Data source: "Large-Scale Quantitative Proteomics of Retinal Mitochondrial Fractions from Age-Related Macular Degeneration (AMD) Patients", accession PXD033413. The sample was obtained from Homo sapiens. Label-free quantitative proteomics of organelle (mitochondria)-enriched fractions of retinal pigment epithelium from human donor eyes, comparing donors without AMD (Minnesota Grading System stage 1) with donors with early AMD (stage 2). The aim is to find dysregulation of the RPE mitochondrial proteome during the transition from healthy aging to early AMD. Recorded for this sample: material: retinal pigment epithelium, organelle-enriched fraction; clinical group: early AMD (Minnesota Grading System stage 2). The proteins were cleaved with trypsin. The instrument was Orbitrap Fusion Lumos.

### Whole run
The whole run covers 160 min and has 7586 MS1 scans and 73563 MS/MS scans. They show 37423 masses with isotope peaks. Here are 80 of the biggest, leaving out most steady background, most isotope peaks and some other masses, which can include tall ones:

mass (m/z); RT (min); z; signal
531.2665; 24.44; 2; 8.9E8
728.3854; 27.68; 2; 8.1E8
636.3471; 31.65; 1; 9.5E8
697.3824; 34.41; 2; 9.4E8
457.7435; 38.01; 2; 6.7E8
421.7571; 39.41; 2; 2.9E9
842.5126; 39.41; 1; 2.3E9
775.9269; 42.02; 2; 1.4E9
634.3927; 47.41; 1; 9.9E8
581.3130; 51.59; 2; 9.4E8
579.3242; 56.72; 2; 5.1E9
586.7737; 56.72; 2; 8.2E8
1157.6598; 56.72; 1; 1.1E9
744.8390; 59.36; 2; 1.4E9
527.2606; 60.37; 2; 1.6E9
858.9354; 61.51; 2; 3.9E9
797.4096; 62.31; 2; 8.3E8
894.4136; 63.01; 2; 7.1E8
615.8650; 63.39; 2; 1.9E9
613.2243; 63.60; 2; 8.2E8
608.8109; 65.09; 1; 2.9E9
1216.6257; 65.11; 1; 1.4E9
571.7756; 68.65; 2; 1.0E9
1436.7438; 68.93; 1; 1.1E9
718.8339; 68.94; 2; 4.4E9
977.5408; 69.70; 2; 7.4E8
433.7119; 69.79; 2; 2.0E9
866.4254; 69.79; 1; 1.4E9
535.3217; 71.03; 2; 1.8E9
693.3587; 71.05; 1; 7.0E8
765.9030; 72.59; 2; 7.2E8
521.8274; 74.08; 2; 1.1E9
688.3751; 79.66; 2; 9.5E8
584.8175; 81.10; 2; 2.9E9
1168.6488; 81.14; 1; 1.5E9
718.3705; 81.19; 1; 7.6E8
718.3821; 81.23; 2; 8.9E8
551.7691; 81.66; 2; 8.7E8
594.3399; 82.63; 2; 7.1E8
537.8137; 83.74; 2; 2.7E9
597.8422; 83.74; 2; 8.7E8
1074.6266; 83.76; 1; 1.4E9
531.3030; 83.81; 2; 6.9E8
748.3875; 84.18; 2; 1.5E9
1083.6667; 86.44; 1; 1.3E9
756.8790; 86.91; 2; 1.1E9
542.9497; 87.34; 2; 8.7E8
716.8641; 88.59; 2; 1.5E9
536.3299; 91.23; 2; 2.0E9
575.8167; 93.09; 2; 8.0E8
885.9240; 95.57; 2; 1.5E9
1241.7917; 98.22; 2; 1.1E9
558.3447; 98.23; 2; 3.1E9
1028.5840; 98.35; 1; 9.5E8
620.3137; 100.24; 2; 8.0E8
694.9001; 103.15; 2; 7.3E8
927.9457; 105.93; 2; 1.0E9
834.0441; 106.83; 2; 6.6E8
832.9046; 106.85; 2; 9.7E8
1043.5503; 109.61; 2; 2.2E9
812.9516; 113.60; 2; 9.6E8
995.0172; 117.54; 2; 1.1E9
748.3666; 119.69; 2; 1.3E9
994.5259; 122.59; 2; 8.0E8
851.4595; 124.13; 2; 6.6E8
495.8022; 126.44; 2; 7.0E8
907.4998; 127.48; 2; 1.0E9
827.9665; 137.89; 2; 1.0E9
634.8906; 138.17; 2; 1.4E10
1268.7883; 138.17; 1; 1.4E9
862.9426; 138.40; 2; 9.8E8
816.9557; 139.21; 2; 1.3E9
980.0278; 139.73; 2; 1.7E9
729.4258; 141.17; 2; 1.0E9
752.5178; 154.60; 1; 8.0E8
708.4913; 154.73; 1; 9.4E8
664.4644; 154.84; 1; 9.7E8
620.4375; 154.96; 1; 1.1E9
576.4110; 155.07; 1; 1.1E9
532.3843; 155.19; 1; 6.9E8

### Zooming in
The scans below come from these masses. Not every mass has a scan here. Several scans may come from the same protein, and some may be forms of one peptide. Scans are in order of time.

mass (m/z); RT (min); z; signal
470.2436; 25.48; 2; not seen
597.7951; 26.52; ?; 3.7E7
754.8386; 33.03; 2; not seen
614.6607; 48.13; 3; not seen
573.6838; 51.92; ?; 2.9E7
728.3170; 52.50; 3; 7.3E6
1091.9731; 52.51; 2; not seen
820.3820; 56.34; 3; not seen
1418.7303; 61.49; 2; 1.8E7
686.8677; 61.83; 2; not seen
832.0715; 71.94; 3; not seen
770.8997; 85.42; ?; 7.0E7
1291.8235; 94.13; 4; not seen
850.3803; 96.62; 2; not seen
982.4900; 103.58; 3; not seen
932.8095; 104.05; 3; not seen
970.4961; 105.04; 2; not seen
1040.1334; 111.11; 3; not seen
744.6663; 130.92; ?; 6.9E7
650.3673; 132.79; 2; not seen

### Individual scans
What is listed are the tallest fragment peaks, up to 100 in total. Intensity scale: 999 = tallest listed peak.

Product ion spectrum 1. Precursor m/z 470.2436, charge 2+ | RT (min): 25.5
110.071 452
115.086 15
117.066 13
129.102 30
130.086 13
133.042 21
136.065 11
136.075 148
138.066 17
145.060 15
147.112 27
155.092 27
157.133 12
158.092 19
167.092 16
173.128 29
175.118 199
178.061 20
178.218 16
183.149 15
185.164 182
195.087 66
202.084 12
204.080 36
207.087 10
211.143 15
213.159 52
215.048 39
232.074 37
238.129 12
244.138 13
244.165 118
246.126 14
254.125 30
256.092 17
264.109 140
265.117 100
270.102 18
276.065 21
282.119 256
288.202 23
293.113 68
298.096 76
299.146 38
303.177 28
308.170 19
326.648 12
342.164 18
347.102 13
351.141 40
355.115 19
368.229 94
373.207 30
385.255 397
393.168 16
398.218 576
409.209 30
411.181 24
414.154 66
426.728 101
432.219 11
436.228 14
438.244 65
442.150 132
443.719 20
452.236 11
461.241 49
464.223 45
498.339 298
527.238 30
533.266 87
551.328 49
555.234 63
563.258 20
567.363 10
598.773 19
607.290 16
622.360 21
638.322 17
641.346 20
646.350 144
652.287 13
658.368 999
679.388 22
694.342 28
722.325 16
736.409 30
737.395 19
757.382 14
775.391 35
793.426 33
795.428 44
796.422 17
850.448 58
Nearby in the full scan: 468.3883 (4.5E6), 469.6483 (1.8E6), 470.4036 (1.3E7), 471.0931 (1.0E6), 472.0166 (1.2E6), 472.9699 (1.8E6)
Rank 1: SGHC(+57.02)IPLR
Estimated confidence: 0.99
Protein: Prolow-density lipoprotein receptor-related protein 1 (LRP1, Q07954)
Assigned peaks: 658.368 -> y5; 398.218 -> y6++; 110.071 -> immonium H; 385.255 -> y3; 498.339 -> y4; 282.119 -> b3; 175.118 -> y1; 264.109 -> b3-H2O; 442.150 -> b4; 426.728 -> y7++; 368.229 -> y3-NH3; 298.096 -> int(HC(+57.02)); 195.087 -> int(GH); 414.154 -> a4; 555.234 -> b5; 461.241 -> precursor-H2O++; 795.428 -> y6; 254.125 -> a3; 527.238 -> a5; 411.181 -> int(HC(+57.02)I); 288.202 -> y2; 133.042 -> immonium C(cam); 641.346 -> y5-NH3; 355.115 -> int(GHC(+57.02)); 158.092 -> y1-NH3; 270.102 -> int(HC(+57.02)-CO); 167.092 -> int(GH-CO); 211.143 -> int(IP); 183.149 -> int(IP-CO); 145.060 -> b2; 117.066 -> a2; 652.287 -> b6; 326.648 -> b6++

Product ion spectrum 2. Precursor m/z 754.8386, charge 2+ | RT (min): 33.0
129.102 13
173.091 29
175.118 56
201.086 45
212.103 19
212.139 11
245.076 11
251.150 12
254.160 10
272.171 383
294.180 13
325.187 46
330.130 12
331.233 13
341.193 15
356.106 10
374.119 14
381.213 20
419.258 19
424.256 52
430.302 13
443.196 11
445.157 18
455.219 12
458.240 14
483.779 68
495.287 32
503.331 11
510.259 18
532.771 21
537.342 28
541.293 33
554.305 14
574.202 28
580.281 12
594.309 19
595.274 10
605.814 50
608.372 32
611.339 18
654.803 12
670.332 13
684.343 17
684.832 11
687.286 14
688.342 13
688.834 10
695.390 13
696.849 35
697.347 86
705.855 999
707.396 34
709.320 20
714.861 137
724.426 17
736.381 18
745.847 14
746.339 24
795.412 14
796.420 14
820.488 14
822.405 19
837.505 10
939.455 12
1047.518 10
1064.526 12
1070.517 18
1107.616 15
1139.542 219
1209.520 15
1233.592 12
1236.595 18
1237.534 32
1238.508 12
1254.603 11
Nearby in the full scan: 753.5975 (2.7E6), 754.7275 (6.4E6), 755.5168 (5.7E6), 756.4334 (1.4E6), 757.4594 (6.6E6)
Rank 1: unidentified

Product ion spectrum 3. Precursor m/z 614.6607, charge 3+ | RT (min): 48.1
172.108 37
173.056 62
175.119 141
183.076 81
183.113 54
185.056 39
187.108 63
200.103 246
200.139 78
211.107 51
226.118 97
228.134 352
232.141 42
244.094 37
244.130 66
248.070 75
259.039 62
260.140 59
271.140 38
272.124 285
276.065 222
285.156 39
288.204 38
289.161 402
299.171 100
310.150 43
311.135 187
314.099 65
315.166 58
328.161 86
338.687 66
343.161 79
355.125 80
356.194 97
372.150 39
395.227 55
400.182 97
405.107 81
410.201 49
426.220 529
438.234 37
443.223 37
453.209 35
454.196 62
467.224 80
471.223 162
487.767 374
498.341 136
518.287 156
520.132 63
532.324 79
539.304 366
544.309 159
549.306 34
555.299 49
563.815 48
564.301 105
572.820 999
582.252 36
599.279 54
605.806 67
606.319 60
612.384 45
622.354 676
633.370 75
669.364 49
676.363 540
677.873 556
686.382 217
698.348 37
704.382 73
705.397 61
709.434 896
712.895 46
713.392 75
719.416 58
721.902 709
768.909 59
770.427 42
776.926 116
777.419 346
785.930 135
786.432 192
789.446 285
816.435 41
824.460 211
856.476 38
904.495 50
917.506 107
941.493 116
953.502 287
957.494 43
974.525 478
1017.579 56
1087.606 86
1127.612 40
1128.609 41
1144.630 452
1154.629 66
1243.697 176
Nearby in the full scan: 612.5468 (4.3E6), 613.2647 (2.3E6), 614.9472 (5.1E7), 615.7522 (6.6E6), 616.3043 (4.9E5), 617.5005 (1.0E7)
Rank 1: GDVQAQVGLGQLHLHGGR
Estimated confidence: 0.99
Protein: Protein sel-1 homolog 1 (SEL1L, Q9UBV2)
Assigned peaks: 572.820 -> y11++; 721.902 -> y14++; 622.354 -> y12++; 677.873 -> y13-NH3++; 676.363 -> y6; 426.220 -> y4; 974.525 -> y9; 1144.630 -> y11; 289.161 -> y3; 487.767 -> y9++; 539.304 -> y5; 228.134 -> int(VQ); 777.419 -> b15++; 789.446 -> y7; 272.124 -> b3; 200.103 -> int(QA); 686.382 -> y13++; 786.432 -> y15++ M+1; 1243.697 -> y12; 471.223 -> b5; 544.309 -> y10++; 175.119 -> y1; 785.930 -> y15++; 917.506 -> y8; 564.301 -> y11-NH3++; 299.171 -> int(VQA); 356.194 -> int(AQVG); 400.182 -> b4; 328.161 -> int(QAQ); 1087.606 -> y10; 343.161 -> int(DVQ); 200.139 -> int(VQ-CO); 713.392 -> y14-NH3++; 338.687 -> y6++; 244.130 -> a3; 173.056 -> b2; 454.196 -> b5-NH3; 395.227 -> y7++; 599.279 -> b6; 957.494 -> y9-NH3; 232.141 -> y2; 1128.609 -> y11-NH3 M+1; 1127.612 -> y11-NH3; 285.156 -> int(QVG); 172.108 -> int(QA-CO); 698.348 -> b7; 443.223 -> a5; 582.252 -> b6-NH3; 453.209 -> b5-H2O
Probably mixed in: DC(+57.02)EDPNPLIR/2 at m/z 614.78, with 276.065 -> b2; 288.204 -> y2; 405.107 -> b3; 498.341 -> y4; 520.132 -> b4; 612.384 -> y5; 709.434 -> y6; 824.460 -> y7; 953.502 -> y8

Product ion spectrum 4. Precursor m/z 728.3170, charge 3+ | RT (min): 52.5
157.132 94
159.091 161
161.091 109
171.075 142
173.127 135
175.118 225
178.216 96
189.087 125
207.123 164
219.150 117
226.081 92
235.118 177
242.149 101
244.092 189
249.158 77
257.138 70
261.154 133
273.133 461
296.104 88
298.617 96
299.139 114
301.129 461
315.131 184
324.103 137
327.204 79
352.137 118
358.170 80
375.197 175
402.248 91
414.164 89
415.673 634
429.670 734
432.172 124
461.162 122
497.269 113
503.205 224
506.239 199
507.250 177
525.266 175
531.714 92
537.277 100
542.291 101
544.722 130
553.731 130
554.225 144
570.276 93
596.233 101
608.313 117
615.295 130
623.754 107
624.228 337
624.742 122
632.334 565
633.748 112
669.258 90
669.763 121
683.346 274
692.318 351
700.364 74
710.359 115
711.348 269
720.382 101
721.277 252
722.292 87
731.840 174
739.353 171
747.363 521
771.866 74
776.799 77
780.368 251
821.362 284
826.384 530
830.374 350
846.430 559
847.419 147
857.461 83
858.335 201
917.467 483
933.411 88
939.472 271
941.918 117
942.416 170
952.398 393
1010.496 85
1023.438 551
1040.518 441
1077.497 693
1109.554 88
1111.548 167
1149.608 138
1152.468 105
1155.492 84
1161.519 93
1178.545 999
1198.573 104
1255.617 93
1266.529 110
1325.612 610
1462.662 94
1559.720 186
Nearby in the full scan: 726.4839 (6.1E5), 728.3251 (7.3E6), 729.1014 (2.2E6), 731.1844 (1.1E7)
Rank 1: HYC(+57.02)YPHFTC(+57.02)AVDTENIR
Estimated confidence: 0.99
Protein: Guanine nucleotide-binding protein G(s) subunit alpha isoforms short (GNAS, P63092) (or a close relative)
Assigned peaks: 1178.545 -> y10; 429.670 -> b6++; 1077.497 -> y9; 1325.612 -> y11; 632.334 -> y5; 846.430 -> y7; 1023.438 -> y16++; 747.363 -> y6; 917.467 -> y8; 301.129 -> b2; 273.133 -> a2; 624.228 -> b4; 721.277 -> b5; 780.368 -> y13++; 175.118 -> y1; 503.205 -> b7++; 858.335 -> b6; 244.092 -> int(EN); 1559.720 -> y13; 235.118 -> int(PH); 731.840 -> y12++; 942.416 -> y15++ M+1; 207.123 -> int(PH-CO); 324.103 -> int(YC(+57.02)); 544.722 -> b8-H2O++; 553.731 -> b8++; 461.162 -> b3; 624.742 -> b9-H2O++; 669.763 -> b10++ M+1; 352.137 -> b5-H2O++; 941.918 -> y15++; 633.748 -> b9++; 1462.662 -> y12; 1161.519 -> y10-NH3; 226.081 -> int(EN-H2O); 402.248 -> y3; 669.258 -> b10++; 933.411 -> y15-NH3++; 296.104 -> int(YC(+57.02)-CO); 257.138 -> y4-H2O++

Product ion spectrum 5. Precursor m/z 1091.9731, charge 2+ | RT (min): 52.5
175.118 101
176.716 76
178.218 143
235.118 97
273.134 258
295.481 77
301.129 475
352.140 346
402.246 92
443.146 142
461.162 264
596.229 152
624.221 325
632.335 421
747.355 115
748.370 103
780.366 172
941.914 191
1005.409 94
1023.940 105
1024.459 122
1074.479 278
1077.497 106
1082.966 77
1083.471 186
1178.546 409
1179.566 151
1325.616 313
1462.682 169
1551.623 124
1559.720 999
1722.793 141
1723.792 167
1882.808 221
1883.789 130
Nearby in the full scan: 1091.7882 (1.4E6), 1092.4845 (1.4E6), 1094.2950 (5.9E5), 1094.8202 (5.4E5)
Same neutral mass as scan 4, at another charge and at about the same time. Shared peaks include scan 4's y6, y9, y10, y11, y12, y13, y13++ and y15++.
Rank 1: HYC(+57.02)YPHFTC(+57.02)AVDTENIR
Estimated confidence: 0.99
Protein: Guanine nucleotide-binding protein G(s) subunit alpha isoforms short (GNAS, P63092) (or a close relative)
Assigned peaks: 1559.720 -> y13; 301.129 -> b2; 632.335 -> y5; 1178.546 -> y10; 624.221 -> b4; 1325.616 -> y11; 461.162 -> b3; 273.134 -> a2; 1882.808 -> y15; 941.914 -> y15++; 1083.471 -> precursor-NH3++; 780.366 -> y13++; 1462.682 -> y12; 1723.792 -> y14 M+1; 596.229 -> a4; 443.146 -> b3-H2O; 1722.793 -> y14; 1551.623 -> b12; 747.355 -> y6; 1077.497 -> y9; 175.118 -> y1; 235.118 -> int(PH); 1005.409 -> b7; 402.246 -> y3; 1082.966 -> precursor-H2O++

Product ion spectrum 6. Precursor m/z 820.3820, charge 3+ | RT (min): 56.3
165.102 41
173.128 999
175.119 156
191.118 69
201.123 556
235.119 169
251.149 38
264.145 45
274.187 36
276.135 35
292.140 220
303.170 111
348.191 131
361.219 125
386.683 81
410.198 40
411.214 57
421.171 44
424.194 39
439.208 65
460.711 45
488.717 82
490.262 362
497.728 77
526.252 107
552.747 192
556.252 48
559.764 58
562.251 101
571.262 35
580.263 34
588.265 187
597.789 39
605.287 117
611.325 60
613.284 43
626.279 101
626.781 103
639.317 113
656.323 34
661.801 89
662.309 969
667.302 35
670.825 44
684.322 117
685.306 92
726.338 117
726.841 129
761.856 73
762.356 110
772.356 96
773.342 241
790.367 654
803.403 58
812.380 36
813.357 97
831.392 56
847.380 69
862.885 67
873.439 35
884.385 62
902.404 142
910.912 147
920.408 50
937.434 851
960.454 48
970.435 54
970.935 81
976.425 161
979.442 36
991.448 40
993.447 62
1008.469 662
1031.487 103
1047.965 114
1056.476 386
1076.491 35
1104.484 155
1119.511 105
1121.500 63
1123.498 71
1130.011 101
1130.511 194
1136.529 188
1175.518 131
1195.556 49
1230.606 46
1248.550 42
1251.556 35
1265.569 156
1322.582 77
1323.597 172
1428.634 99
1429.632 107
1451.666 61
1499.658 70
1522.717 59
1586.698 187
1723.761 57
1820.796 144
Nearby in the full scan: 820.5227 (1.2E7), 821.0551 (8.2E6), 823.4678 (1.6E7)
Rank 1: SLFPGHPHSAYEQAFQGDESVR
Estimated confidence: 0.99
Protein: Prolow-density lipoprotein receptor-related protein 1 (LRP1, Q07954)
Assigned peaks: 173.128 -> a2; 662.309 -> y6; 937.434 -> y8; 1008.469 -> y9; 790.367 -> y7; 201.123 -> b2; 1056.476 -> y19++; 490.262 -> y4; 773.342 -> y7-NH3; 292.140 -> int(PGH); 1130.511 -> y20++ M+1; 1136.529 -> y10; 1586.698 -> y14; 588.265 -> y5-NH3; 1323.597 -> b12; 235.119 -> int(HP); 1265.569 -> y11; 175.119 -> y1; 910.912 -> y16++; 902.404 -> y16-NH3++; 348.191 -> b3; 726.841 -> b13++ M+1; 361.219 -> y3; 605.287 -> y5; 726.338 -> b13++; 1047.965 -> y19-NH3++; 639.317 -> b6; 762.356 -> b14++ M+1; 526.252 -> int(PGHPH); 1429.632 -> y12 M+1; 1119.511 -> y10-NH3; 1130.011 -> y20++; 1428.634 -> y12; 772.356 -> y7-H2O; 970.935 -> y17-NH3++; 386.683 -> y7-H2O++; 761.856 -> b14++; 1499.658 -> y13; 439.208 -> int(FPGH); 1121.500 -> y20-NH3++; 1451.666 -> b13; 611.325 -> a6; 1522.717 -> b14; 559.764 -> y10-H2O++; 1723.761 -> y15; 970.435 -> y17-H2O++; 920.408 -> y8-NH3; 556.252 -> int(PHSAY); 460.711 -> y8-NH3++; 421.171 -> int(YEQ); 613.284 -> int(PGHPHS); 1248.550 -> y11-NH3; 991.448 -> y9-NH3; 597.789 -> b11++; 274.187 -> y2; 979.442 -> y17++; 873.439 -> b8; 276.135 -> int(FQ)

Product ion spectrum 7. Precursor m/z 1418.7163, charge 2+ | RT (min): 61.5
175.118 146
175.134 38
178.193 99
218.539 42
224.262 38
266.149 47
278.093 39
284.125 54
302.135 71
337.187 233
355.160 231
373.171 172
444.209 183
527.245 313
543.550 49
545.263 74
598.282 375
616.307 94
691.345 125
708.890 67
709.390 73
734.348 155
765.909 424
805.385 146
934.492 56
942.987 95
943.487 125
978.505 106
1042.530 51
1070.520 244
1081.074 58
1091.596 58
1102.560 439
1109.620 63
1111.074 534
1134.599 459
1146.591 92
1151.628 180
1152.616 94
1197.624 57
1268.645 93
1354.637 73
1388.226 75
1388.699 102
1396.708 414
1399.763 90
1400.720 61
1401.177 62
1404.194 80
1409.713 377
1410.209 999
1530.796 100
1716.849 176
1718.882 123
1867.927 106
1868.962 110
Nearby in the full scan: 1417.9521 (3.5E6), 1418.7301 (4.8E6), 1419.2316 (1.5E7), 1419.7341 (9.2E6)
Rank 1: (+42.01)-SATAATAPPAAPAGEGGPPAPPPNLTSNRR
Estimated confidence: 0.90
Protein: Vesicle-associated membrane protein 2 (VAMP2, P63027)
Assigned peaks: 1410.209 -> precursor-NH3++; 1111.074 -> y23++; 1134.599 -> y10-NH3; 1102.560 -> b13-H2O; 765.909 -> y15++; 1409.713 -> precursor-H2O++; 598.282 -> b7-H2O; 527.245 -> b6-H2O; 337.187 -> int(APPA); 355.160 -> b4-H2O; 444.209 -> b5; 1151.628 -> y10; 373.171 -> b4; 175.118 -> y1; 943.487 -> y19++ M+1; 978.505 -> y20++; 1867.927 -> y19-NH3; 1530.796 -> y15; 942.987 -> y19++; 616.307 -> y5-NH3; 1146.591 -> y24++; 545.263 -> b6; 302.135 -> b3; 284.125 -> b3-H2O; 266.149 -> int(APP)

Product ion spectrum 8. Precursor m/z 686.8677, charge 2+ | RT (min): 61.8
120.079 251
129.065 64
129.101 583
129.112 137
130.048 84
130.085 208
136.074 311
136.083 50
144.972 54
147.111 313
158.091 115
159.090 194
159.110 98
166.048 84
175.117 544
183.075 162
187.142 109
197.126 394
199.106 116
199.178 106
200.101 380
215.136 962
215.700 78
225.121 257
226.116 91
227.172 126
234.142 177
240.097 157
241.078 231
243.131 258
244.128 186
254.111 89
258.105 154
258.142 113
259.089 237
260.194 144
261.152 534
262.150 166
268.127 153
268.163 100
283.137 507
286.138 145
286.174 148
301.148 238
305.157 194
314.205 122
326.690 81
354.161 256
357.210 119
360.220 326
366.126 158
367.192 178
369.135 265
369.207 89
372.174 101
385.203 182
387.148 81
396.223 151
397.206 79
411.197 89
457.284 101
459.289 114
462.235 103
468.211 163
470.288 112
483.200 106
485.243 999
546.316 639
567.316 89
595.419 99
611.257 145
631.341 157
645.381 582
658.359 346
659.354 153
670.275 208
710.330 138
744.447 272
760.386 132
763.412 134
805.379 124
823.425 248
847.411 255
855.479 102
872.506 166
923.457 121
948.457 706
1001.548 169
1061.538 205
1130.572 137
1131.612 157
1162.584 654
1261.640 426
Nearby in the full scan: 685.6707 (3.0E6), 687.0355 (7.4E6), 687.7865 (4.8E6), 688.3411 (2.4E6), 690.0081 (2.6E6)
Rank 1: ELEEQVVSVVNK
Estimated confidence: 0.99
Protein: Trafficking protein particle complex subunit 8 (TRAPPC8, Q9Y2L5)
Assigned peaks: 215.136 -> a2; 546.316 -> y5; 129.101 -> y1-H2O; 645.381 -> y6; 261.152 -> y2; 360.220 -> y3; 147.111 -> y1; 744.447 -> y7; 369.135 -> int(EEQ-H2O); 243.131 -> b2; 225.121 -> b2-H2O; 354.161 -> b3-H2O; 130.085 -> y1-NH3; 244.128 -> y2-NH3; 1001.548 -> y9; 872.506 -> y8; 286.174 -> int(VVS); 611.257 -> b5-H2O; 710.330 -> b6-H2O; 459.289 -> y4; 483.200 -> b4-H2O; 855.479 -> y8-NH3; 372.174 -> b3; 268.163 -> int(VVS-H2O); 387.148 -> int(EEQ)

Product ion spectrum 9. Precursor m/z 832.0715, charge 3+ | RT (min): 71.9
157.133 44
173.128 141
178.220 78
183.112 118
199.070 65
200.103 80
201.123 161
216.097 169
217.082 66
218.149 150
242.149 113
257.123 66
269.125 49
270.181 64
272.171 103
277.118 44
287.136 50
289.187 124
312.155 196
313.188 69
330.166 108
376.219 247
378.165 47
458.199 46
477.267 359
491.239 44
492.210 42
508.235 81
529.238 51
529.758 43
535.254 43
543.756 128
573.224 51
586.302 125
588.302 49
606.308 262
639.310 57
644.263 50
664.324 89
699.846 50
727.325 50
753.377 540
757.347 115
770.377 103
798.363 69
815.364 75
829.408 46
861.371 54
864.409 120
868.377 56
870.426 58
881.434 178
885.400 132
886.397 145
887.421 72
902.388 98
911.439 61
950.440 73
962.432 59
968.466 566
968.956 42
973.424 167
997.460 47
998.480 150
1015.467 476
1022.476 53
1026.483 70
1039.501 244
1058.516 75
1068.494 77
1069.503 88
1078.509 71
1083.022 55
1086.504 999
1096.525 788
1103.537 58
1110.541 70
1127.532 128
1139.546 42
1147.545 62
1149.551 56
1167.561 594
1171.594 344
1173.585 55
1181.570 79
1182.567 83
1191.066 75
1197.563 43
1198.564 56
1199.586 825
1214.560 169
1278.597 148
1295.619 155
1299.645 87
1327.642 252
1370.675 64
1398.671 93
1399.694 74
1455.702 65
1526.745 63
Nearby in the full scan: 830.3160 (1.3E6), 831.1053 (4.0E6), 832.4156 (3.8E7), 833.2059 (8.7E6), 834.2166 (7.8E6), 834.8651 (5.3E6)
Rank 1: LSELDDRADALQAGASQFETSAAK
Estimated confidence: 0.99
Protein: Vesicle-associated membrane protein 2 (VAMP2, P63027) (or a close relative)
Assigned peaks: 1086.504 -> b10; 1199.586 -> b11; 1096.525 -> y11; 1167.561 -> y12; 968.466 -> y9; 753.377 -> y7; 1015.467 -> b9; 477.267 -> y5; 1171.594 -> a11; 606.308 -> y6; 1327.642 -> b12; 376.219 -> y4; 1039.501 -> y10; 312.155 -> b3-H2O; 881.434 -> y8; 216.097 -> int(SQ); 201.123 -> b2; 1295.619 -> y13; 218.149 -> y2; 1278.597 -> y13-NH3; 173.128 -> a2; 543.756 -> b10++; 289.187 -> y3; 864.409 -> y8-NH3; 183.112 -> b2-H2O; 242.149 -> int(LQ); 330.166 -> b3; 1398.671 -> b13; 664.324 -> b12++; 1069.503 -> b10-H2O M+1; 1299.645 -> a12; 1182.567 -> b11-NH3; 508.235 -> b9++; 200.103 -> int(QA); 1181.570 -> b11-H2O; 1068.494 -> b10-H2O; 1058.516 -> a10; 1191.066 -> y23++; 1078.509 -> y11-H2O; 1026.483 -> y20++; 313.188 -> int(ALQ); 217.082 -> int(SE); 257.123 -> int(QAG); 1455.702 -> b14; 199.070 -> int(SE-H2O); 1526.745 -> b15; 1147.545 -> y22++; 639.310 -> y13-H2O++; 1149.551 -> y12-H2O; 1083.022 -> y21++; 1022.476 -> y10-NH3; 699.846 -> b13++; 287.136 -> int(ASQ); 269.125 -> int(ASQ-H2O); 588.302 -> y6-H2O; 378.165 -> int(FET); 997.460 -> b9-H2O; 458.199 -> int(DDRA); 829.408 -> b7; 277.118 -> int(FE); 492.210 -> int(SQFE)

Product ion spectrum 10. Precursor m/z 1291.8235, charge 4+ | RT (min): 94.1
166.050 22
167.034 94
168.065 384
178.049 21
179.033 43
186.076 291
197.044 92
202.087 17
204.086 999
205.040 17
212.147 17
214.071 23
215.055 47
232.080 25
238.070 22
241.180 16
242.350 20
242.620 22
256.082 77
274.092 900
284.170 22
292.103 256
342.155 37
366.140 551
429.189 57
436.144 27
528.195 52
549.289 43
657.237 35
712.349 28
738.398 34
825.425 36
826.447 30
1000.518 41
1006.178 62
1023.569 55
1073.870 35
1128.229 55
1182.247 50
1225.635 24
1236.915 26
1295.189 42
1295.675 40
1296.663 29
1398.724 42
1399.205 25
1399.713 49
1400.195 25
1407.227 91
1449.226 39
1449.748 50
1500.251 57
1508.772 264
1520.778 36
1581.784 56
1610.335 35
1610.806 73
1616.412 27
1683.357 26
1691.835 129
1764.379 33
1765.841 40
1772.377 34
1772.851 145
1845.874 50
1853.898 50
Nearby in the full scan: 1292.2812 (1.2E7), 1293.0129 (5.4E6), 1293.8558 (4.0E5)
Rank 1: FGHSPLVN(+2350.83)LTGGLSHASDVVLYHQHK
Estimated confidence: 0.90
Protein: Prolow-density lipoprotein receptor-related protein 1 (LRP1, Q07954)
Assigned peaks: 204.086 -> ox HexNAc; 274.092 -> ox NeuAc-H2O; 366.140 -> ox HexHexNAc; 168.065 -> ox HexNAc-2H2O; 186.076 -> ox HexNAc-H2O; 1508.772 -> Y1++; 292.103 -> ox NeuAc; 1772.851 -> b18-H2O; 1407.227 -> Y0++; 1006.178 -> Y1+++; 429.189 -> b4; 1581.784 -> Y1+Fuc++; 1023.569 -> y8; 528.195 -> ox Hex2HexNAc; 549.289 -> y4; 342.155 -> b3; 825.425 -> y6; 1520.778 -> y13; 1610.335 -> Y2++; 1073.870 -> Y2+++; 657.237 -> ox HexHexNAcNeuAc; 1772.377 -> Y4++; 738.398 -> b7; 1296.663 -> y11; 712.349 -> y5; 1683.357 -> Y2+Fuc++; 1225.635 -> y10; 284.170 -> y2

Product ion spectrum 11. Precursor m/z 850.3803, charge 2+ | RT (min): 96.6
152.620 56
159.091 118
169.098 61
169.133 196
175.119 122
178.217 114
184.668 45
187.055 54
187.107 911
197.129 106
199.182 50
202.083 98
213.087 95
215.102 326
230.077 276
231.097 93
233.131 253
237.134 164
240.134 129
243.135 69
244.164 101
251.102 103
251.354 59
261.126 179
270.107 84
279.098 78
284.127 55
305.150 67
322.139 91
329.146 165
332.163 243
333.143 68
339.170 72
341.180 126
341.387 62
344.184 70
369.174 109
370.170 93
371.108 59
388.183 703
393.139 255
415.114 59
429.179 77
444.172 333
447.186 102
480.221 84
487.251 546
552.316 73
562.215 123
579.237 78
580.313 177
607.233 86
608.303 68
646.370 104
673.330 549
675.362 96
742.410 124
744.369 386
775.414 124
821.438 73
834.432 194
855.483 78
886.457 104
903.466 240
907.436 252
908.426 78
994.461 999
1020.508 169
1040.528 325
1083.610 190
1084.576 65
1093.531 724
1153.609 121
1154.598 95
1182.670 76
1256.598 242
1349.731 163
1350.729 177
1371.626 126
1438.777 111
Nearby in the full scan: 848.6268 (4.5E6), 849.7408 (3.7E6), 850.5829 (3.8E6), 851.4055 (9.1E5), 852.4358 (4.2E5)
Rank 1: DVNDYVSYAWVGD(-18.01)SK
Estimated confidence: 0.70
Other possibilities: DVNDYVSYAWVGDS(-18.01)K (confidence 0.20)
These differ only in where the modification sits.
Protein: Inositol polyphosphate 5-phosphatase K (INPP5K, Q9BT40)
Assigned peaks (best match): 994.461 -> y9; 187.107 -> a2; 1093.531 -> y10; 388.183 -> y4; 673.330 -> y6; 487.251 -> y5; 744.369 -> y7; 444.172 -> b4; 215.102 -> b2; 230.077 -> int(ND); 393.139 -> int(NDY); 907.436 -> y8; 1256.598 -> y11; 329.146 -> b3; 1371.626 -> y12; 159.091 -> immonium W; 251.102 -> int(SY); 202.083 -> int(ND-CO); 370.170 -> y4-H2O; 322.139 -> int(SYA); 607.233 -> b5; 279.098 -> int(DY); 579.237 -> a5

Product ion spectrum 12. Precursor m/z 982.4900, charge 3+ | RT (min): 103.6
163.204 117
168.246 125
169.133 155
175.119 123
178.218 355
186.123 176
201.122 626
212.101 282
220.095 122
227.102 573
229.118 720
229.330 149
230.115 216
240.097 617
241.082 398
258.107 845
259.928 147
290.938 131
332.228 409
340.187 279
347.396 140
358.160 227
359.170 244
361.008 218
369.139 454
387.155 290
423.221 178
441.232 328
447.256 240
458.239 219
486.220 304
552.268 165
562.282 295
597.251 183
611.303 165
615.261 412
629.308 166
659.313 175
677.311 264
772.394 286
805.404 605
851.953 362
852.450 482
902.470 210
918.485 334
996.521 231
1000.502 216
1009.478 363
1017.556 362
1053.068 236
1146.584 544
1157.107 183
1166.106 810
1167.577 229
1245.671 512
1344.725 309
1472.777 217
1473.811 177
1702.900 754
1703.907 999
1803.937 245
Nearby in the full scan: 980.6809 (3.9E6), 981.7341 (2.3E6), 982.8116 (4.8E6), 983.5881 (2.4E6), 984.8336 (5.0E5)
Rank 1: VEEQEPELTSTPNFVVEVIKN(+0.98)DDGKK
Estimated confidence: 0.99
Protein: Complement component 1 Q subcomponent-binding protein, mitochondrial (C1QBP, Q07021)
Assigned peaks: 1703.907 -> y15 M+1; 258.107 -> int(EQ); 1166.106 -> y21++; 1702.900 -> y15; 229.118 -> b2; 201.122 -> a2; 240.097 -> int(EQ-H2O); 805.404 -> y7; 227.102 -> int(EP); 1146.584 -> y10; 1245.671 -> y11; 852.450 -> y15++ M+1; 615.261 -> b5; 332.228 -> y3; 851.953 -> y15++; 1017.556 -> y9; 918.485 -> y8; 441.232 -> int(PELT); 1344.725 -> y12; 486.220 -> b4; 562.282 -> y5; 212.101 -> int(PN); 340.187 -> int(PEL); 677.311 -> y6; 1803.937 -> y16; 359.170 -> int(PNF); 447.256 -> y4; 1053.068 -> y19++; 996.521 -> y18++; 358.160 -> b3; 458.239 -> int(PNFV); 230.115 -> int(EQ-CO); 902.470 -> y16++; 597.251 -> b5-H2O; 1157.107 -> y21-H2O++; 1473.811 -> y13-H2O; 186.123 -> int(GK)

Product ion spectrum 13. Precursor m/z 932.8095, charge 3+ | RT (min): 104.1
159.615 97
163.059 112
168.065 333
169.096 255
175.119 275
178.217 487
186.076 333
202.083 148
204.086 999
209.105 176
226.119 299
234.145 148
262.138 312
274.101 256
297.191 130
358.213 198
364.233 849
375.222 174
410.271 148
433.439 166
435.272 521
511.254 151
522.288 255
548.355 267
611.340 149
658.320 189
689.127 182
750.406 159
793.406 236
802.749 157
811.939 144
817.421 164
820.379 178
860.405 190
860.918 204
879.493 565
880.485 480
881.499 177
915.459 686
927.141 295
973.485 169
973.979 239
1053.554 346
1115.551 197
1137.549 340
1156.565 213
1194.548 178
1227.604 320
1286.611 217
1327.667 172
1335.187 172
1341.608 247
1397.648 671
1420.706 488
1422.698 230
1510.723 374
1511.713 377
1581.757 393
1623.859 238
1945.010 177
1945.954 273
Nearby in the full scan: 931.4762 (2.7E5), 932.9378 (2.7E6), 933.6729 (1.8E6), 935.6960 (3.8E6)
Rank 1: KPALTAIEGTAHGEPC(+57.02)HFPFLFLDK
Estimated confidence: 0.90
Protein: Protein sel-1 homolog 1 (SEL1L, Q9UBV2)
Assigned peaks: 879.493 -> y7; 1420.706 -> y11; 262.138 -> y2; 927.141 -> precursor-NH3+++; 522.288 -> y4; 881.499 -> b9; 375.222 -> y3; 410.271 -> b4; 297.191 -> b3

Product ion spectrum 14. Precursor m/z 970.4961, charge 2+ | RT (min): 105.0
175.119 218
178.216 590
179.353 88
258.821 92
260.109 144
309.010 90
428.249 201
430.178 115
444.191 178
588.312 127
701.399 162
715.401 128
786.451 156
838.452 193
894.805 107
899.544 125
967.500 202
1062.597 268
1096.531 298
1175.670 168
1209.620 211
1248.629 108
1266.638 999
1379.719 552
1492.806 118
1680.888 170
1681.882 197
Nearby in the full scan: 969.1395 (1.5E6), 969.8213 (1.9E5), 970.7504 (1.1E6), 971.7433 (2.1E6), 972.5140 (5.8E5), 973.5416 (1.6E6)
Rank 1: VC(+57.02)STLLGLEEHLNALDR
Estimated confidence: 0.99
Protein: Triokinase/FMN cyclase (TKFC, Q3LXA3)
Assigned peaks: 1266.638 -> y11; 1379.719 -> y12; 1096.531 -> y9; 175.119 -> y1; 1209.620 -> y10; 967.500 -> y8; 1681.882 -> y15 M+1; 838.452 -> y7; 1680.888 -> y15; 701.399 -> y6; 260.109 -> b2; 588.312 -> y5; 1492.806 -> y13; 430.178 -> b4-H2O; 1248.629 -> y11-H2O

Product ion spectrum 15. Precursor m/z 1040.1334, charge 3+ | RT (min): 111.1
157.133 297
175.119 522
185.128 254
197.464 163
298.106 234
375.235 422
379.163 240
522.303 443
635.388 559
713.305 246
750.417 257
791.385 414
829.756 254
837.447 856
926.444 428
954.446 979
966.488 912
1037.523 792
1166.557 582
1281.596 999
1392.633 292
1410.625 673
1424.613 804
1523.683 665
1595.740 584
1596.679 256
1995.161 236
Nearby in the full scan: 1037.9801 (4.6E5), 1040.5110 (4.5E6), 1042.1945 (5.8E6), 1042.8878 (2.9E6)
Rank 1: ALVLD(-18.01)C(+57.02)HYPEDEVGQEDEAESDIFSIR
Estimated confidence: 0.85
Other possibilities: other (confidence 0.15)
Protein: Complement component 1 Q subcomponent-binding protein, mitochondrial (C1QBP, Q07021)
Assigned peaks: 1281.596 -> y11; 954.446 -> b8; 966.488 -> y8; 837.447 -> y7; 1424.613 -> b12; 1037.523 -> y9; 1410.625 -> y12; 1523.683 -> b13; 1166.557 -> y10; 635.388 -> y5; 175.119 -> y1; 522.303 -> y4; 375.235 -> y3; 791.385 -> b7; 157.133 -> a2; 1392.633 -> y12-H2O; 750.417 -> y6; 185.128 -> b2

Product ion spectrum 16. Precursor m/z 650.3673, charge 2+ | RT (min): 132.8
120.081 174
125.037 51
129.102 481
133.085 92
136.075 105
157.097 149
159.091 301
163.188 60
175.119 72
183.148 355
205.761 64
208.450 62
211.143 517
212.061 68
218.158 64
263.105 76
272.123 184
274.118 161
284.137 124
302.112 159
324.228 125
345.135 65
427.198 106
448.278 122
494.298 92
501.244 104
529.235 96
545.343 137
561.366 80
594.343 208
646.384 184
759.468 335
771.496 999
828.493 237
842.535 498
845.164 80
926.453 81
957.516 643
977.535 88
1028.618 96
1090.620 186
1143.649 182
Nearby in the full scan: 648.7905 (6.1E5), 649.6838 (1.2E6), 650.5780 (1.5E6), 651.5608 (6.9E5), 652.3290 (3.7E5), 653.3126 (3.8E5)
Rank 1: GVDWAPLLSTLK
Estimated confidence: 0.99
Protein: Centrosomal protein of 78 kDa (CEP78, Q5JTW2)
Assigned peaks: 771.496 -> y7; 842.535 -> y8; 129.102 -> a2; 159.091 -> immonium W; 272.123 -> b3; 1143.649 -> y10; 157.097 -> b2; 324.228 -> int(PLL); 448.278 -> y4; 501.244 -> a5; 1028.618 -> y9; 529.235 -> b5; 561.366 -> y5

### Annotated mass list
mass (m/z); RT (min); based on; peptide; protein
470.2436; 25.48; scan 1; SGHC(+57.02)IPLR; LRP1
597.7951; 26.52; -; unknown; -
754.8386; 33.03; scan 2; unknown; -
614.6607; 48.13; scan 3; GDVQAQVGLGQLHLHGGR; SEL1L
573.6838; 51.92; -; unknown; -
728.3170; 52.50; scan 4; HYC(+57.02)YPHFTC(+57.02)AVDTENIR; GNAS (or a close relative)
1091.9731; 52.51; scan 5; HYC(+57.02)YPHFTC(+57.02)AVDTENIR; GNAS (or a close relative)
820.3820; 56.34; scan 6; SLFPGHPHSAYEQAFQGDESVR; LRP1
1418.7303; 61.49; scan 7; (+42.01)-SATAATAPPAAPAGEGGPPAPPPNLTSNRR; VAMP2
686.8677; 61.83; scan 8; ELEEQVVSVVNK; TRAPPC8
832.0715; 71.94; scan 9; LSELDDRADALQAGASQFETSAAK; VAMP2 (or a close relative)
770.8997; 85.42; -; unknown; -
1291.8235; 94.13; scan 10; FGHSPLVN(+2350.83)LTGGLSHASDVVLYHQHK; LRP1
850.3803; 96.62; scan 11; DVNDYVSYAWVGD(-18.01)SK (site uncertain); INPP5K
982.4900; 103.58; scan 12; VEEQEPELTSTPNFVVEVIKN(+0.98)DDGKK; C1QBP
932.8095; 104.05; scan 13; KPALTAIEGTAHGEPC(+57.02)HFPFLFLDK; SEL1L
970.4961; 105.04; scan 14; VC(+57.02)STLLGLEEHLNALDR; TKFC
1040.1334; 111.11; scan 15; ALVLD(-18.01)C(+57.02)HYPEDEVGQEDEAESDIFSIR; C1QBP
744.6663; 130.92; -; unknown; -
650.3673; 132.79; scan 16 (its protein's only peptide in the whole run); GVDWAPLLSTLK; CEP78 (rests on one peptide)

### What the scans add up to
- Scans 1, 6 and 10: 3 peptides of Prolow-density lipoprotein receptor-related protein 1 (LRP1, Q07954). These scans cover residues 3622-3629, 3880-3901 and 4118-4143 of its 4544 residues.
- Scans 3 and 13: 2 peptides of Protein sel-1 homolog 1 (SEL1L, Q9UBV2). These scans cover residues 112-136 and 371-388 of its 794 residues.
- Scans 7 and 9: 2 peptides of Vesicle-associated membrane protein 2 (VAMP2, P63027). These scans cover residues 2-31 and 60-83 of its 116 residues. 1 of the peptides could also come from a close relative.
- Scans 12 and 15: 2 peptides of Complement component 1 Q subcomponent-binding protein, mitochondrial (C1QBP, Q07021). These scans cover residues 155-207 of its 282 residues.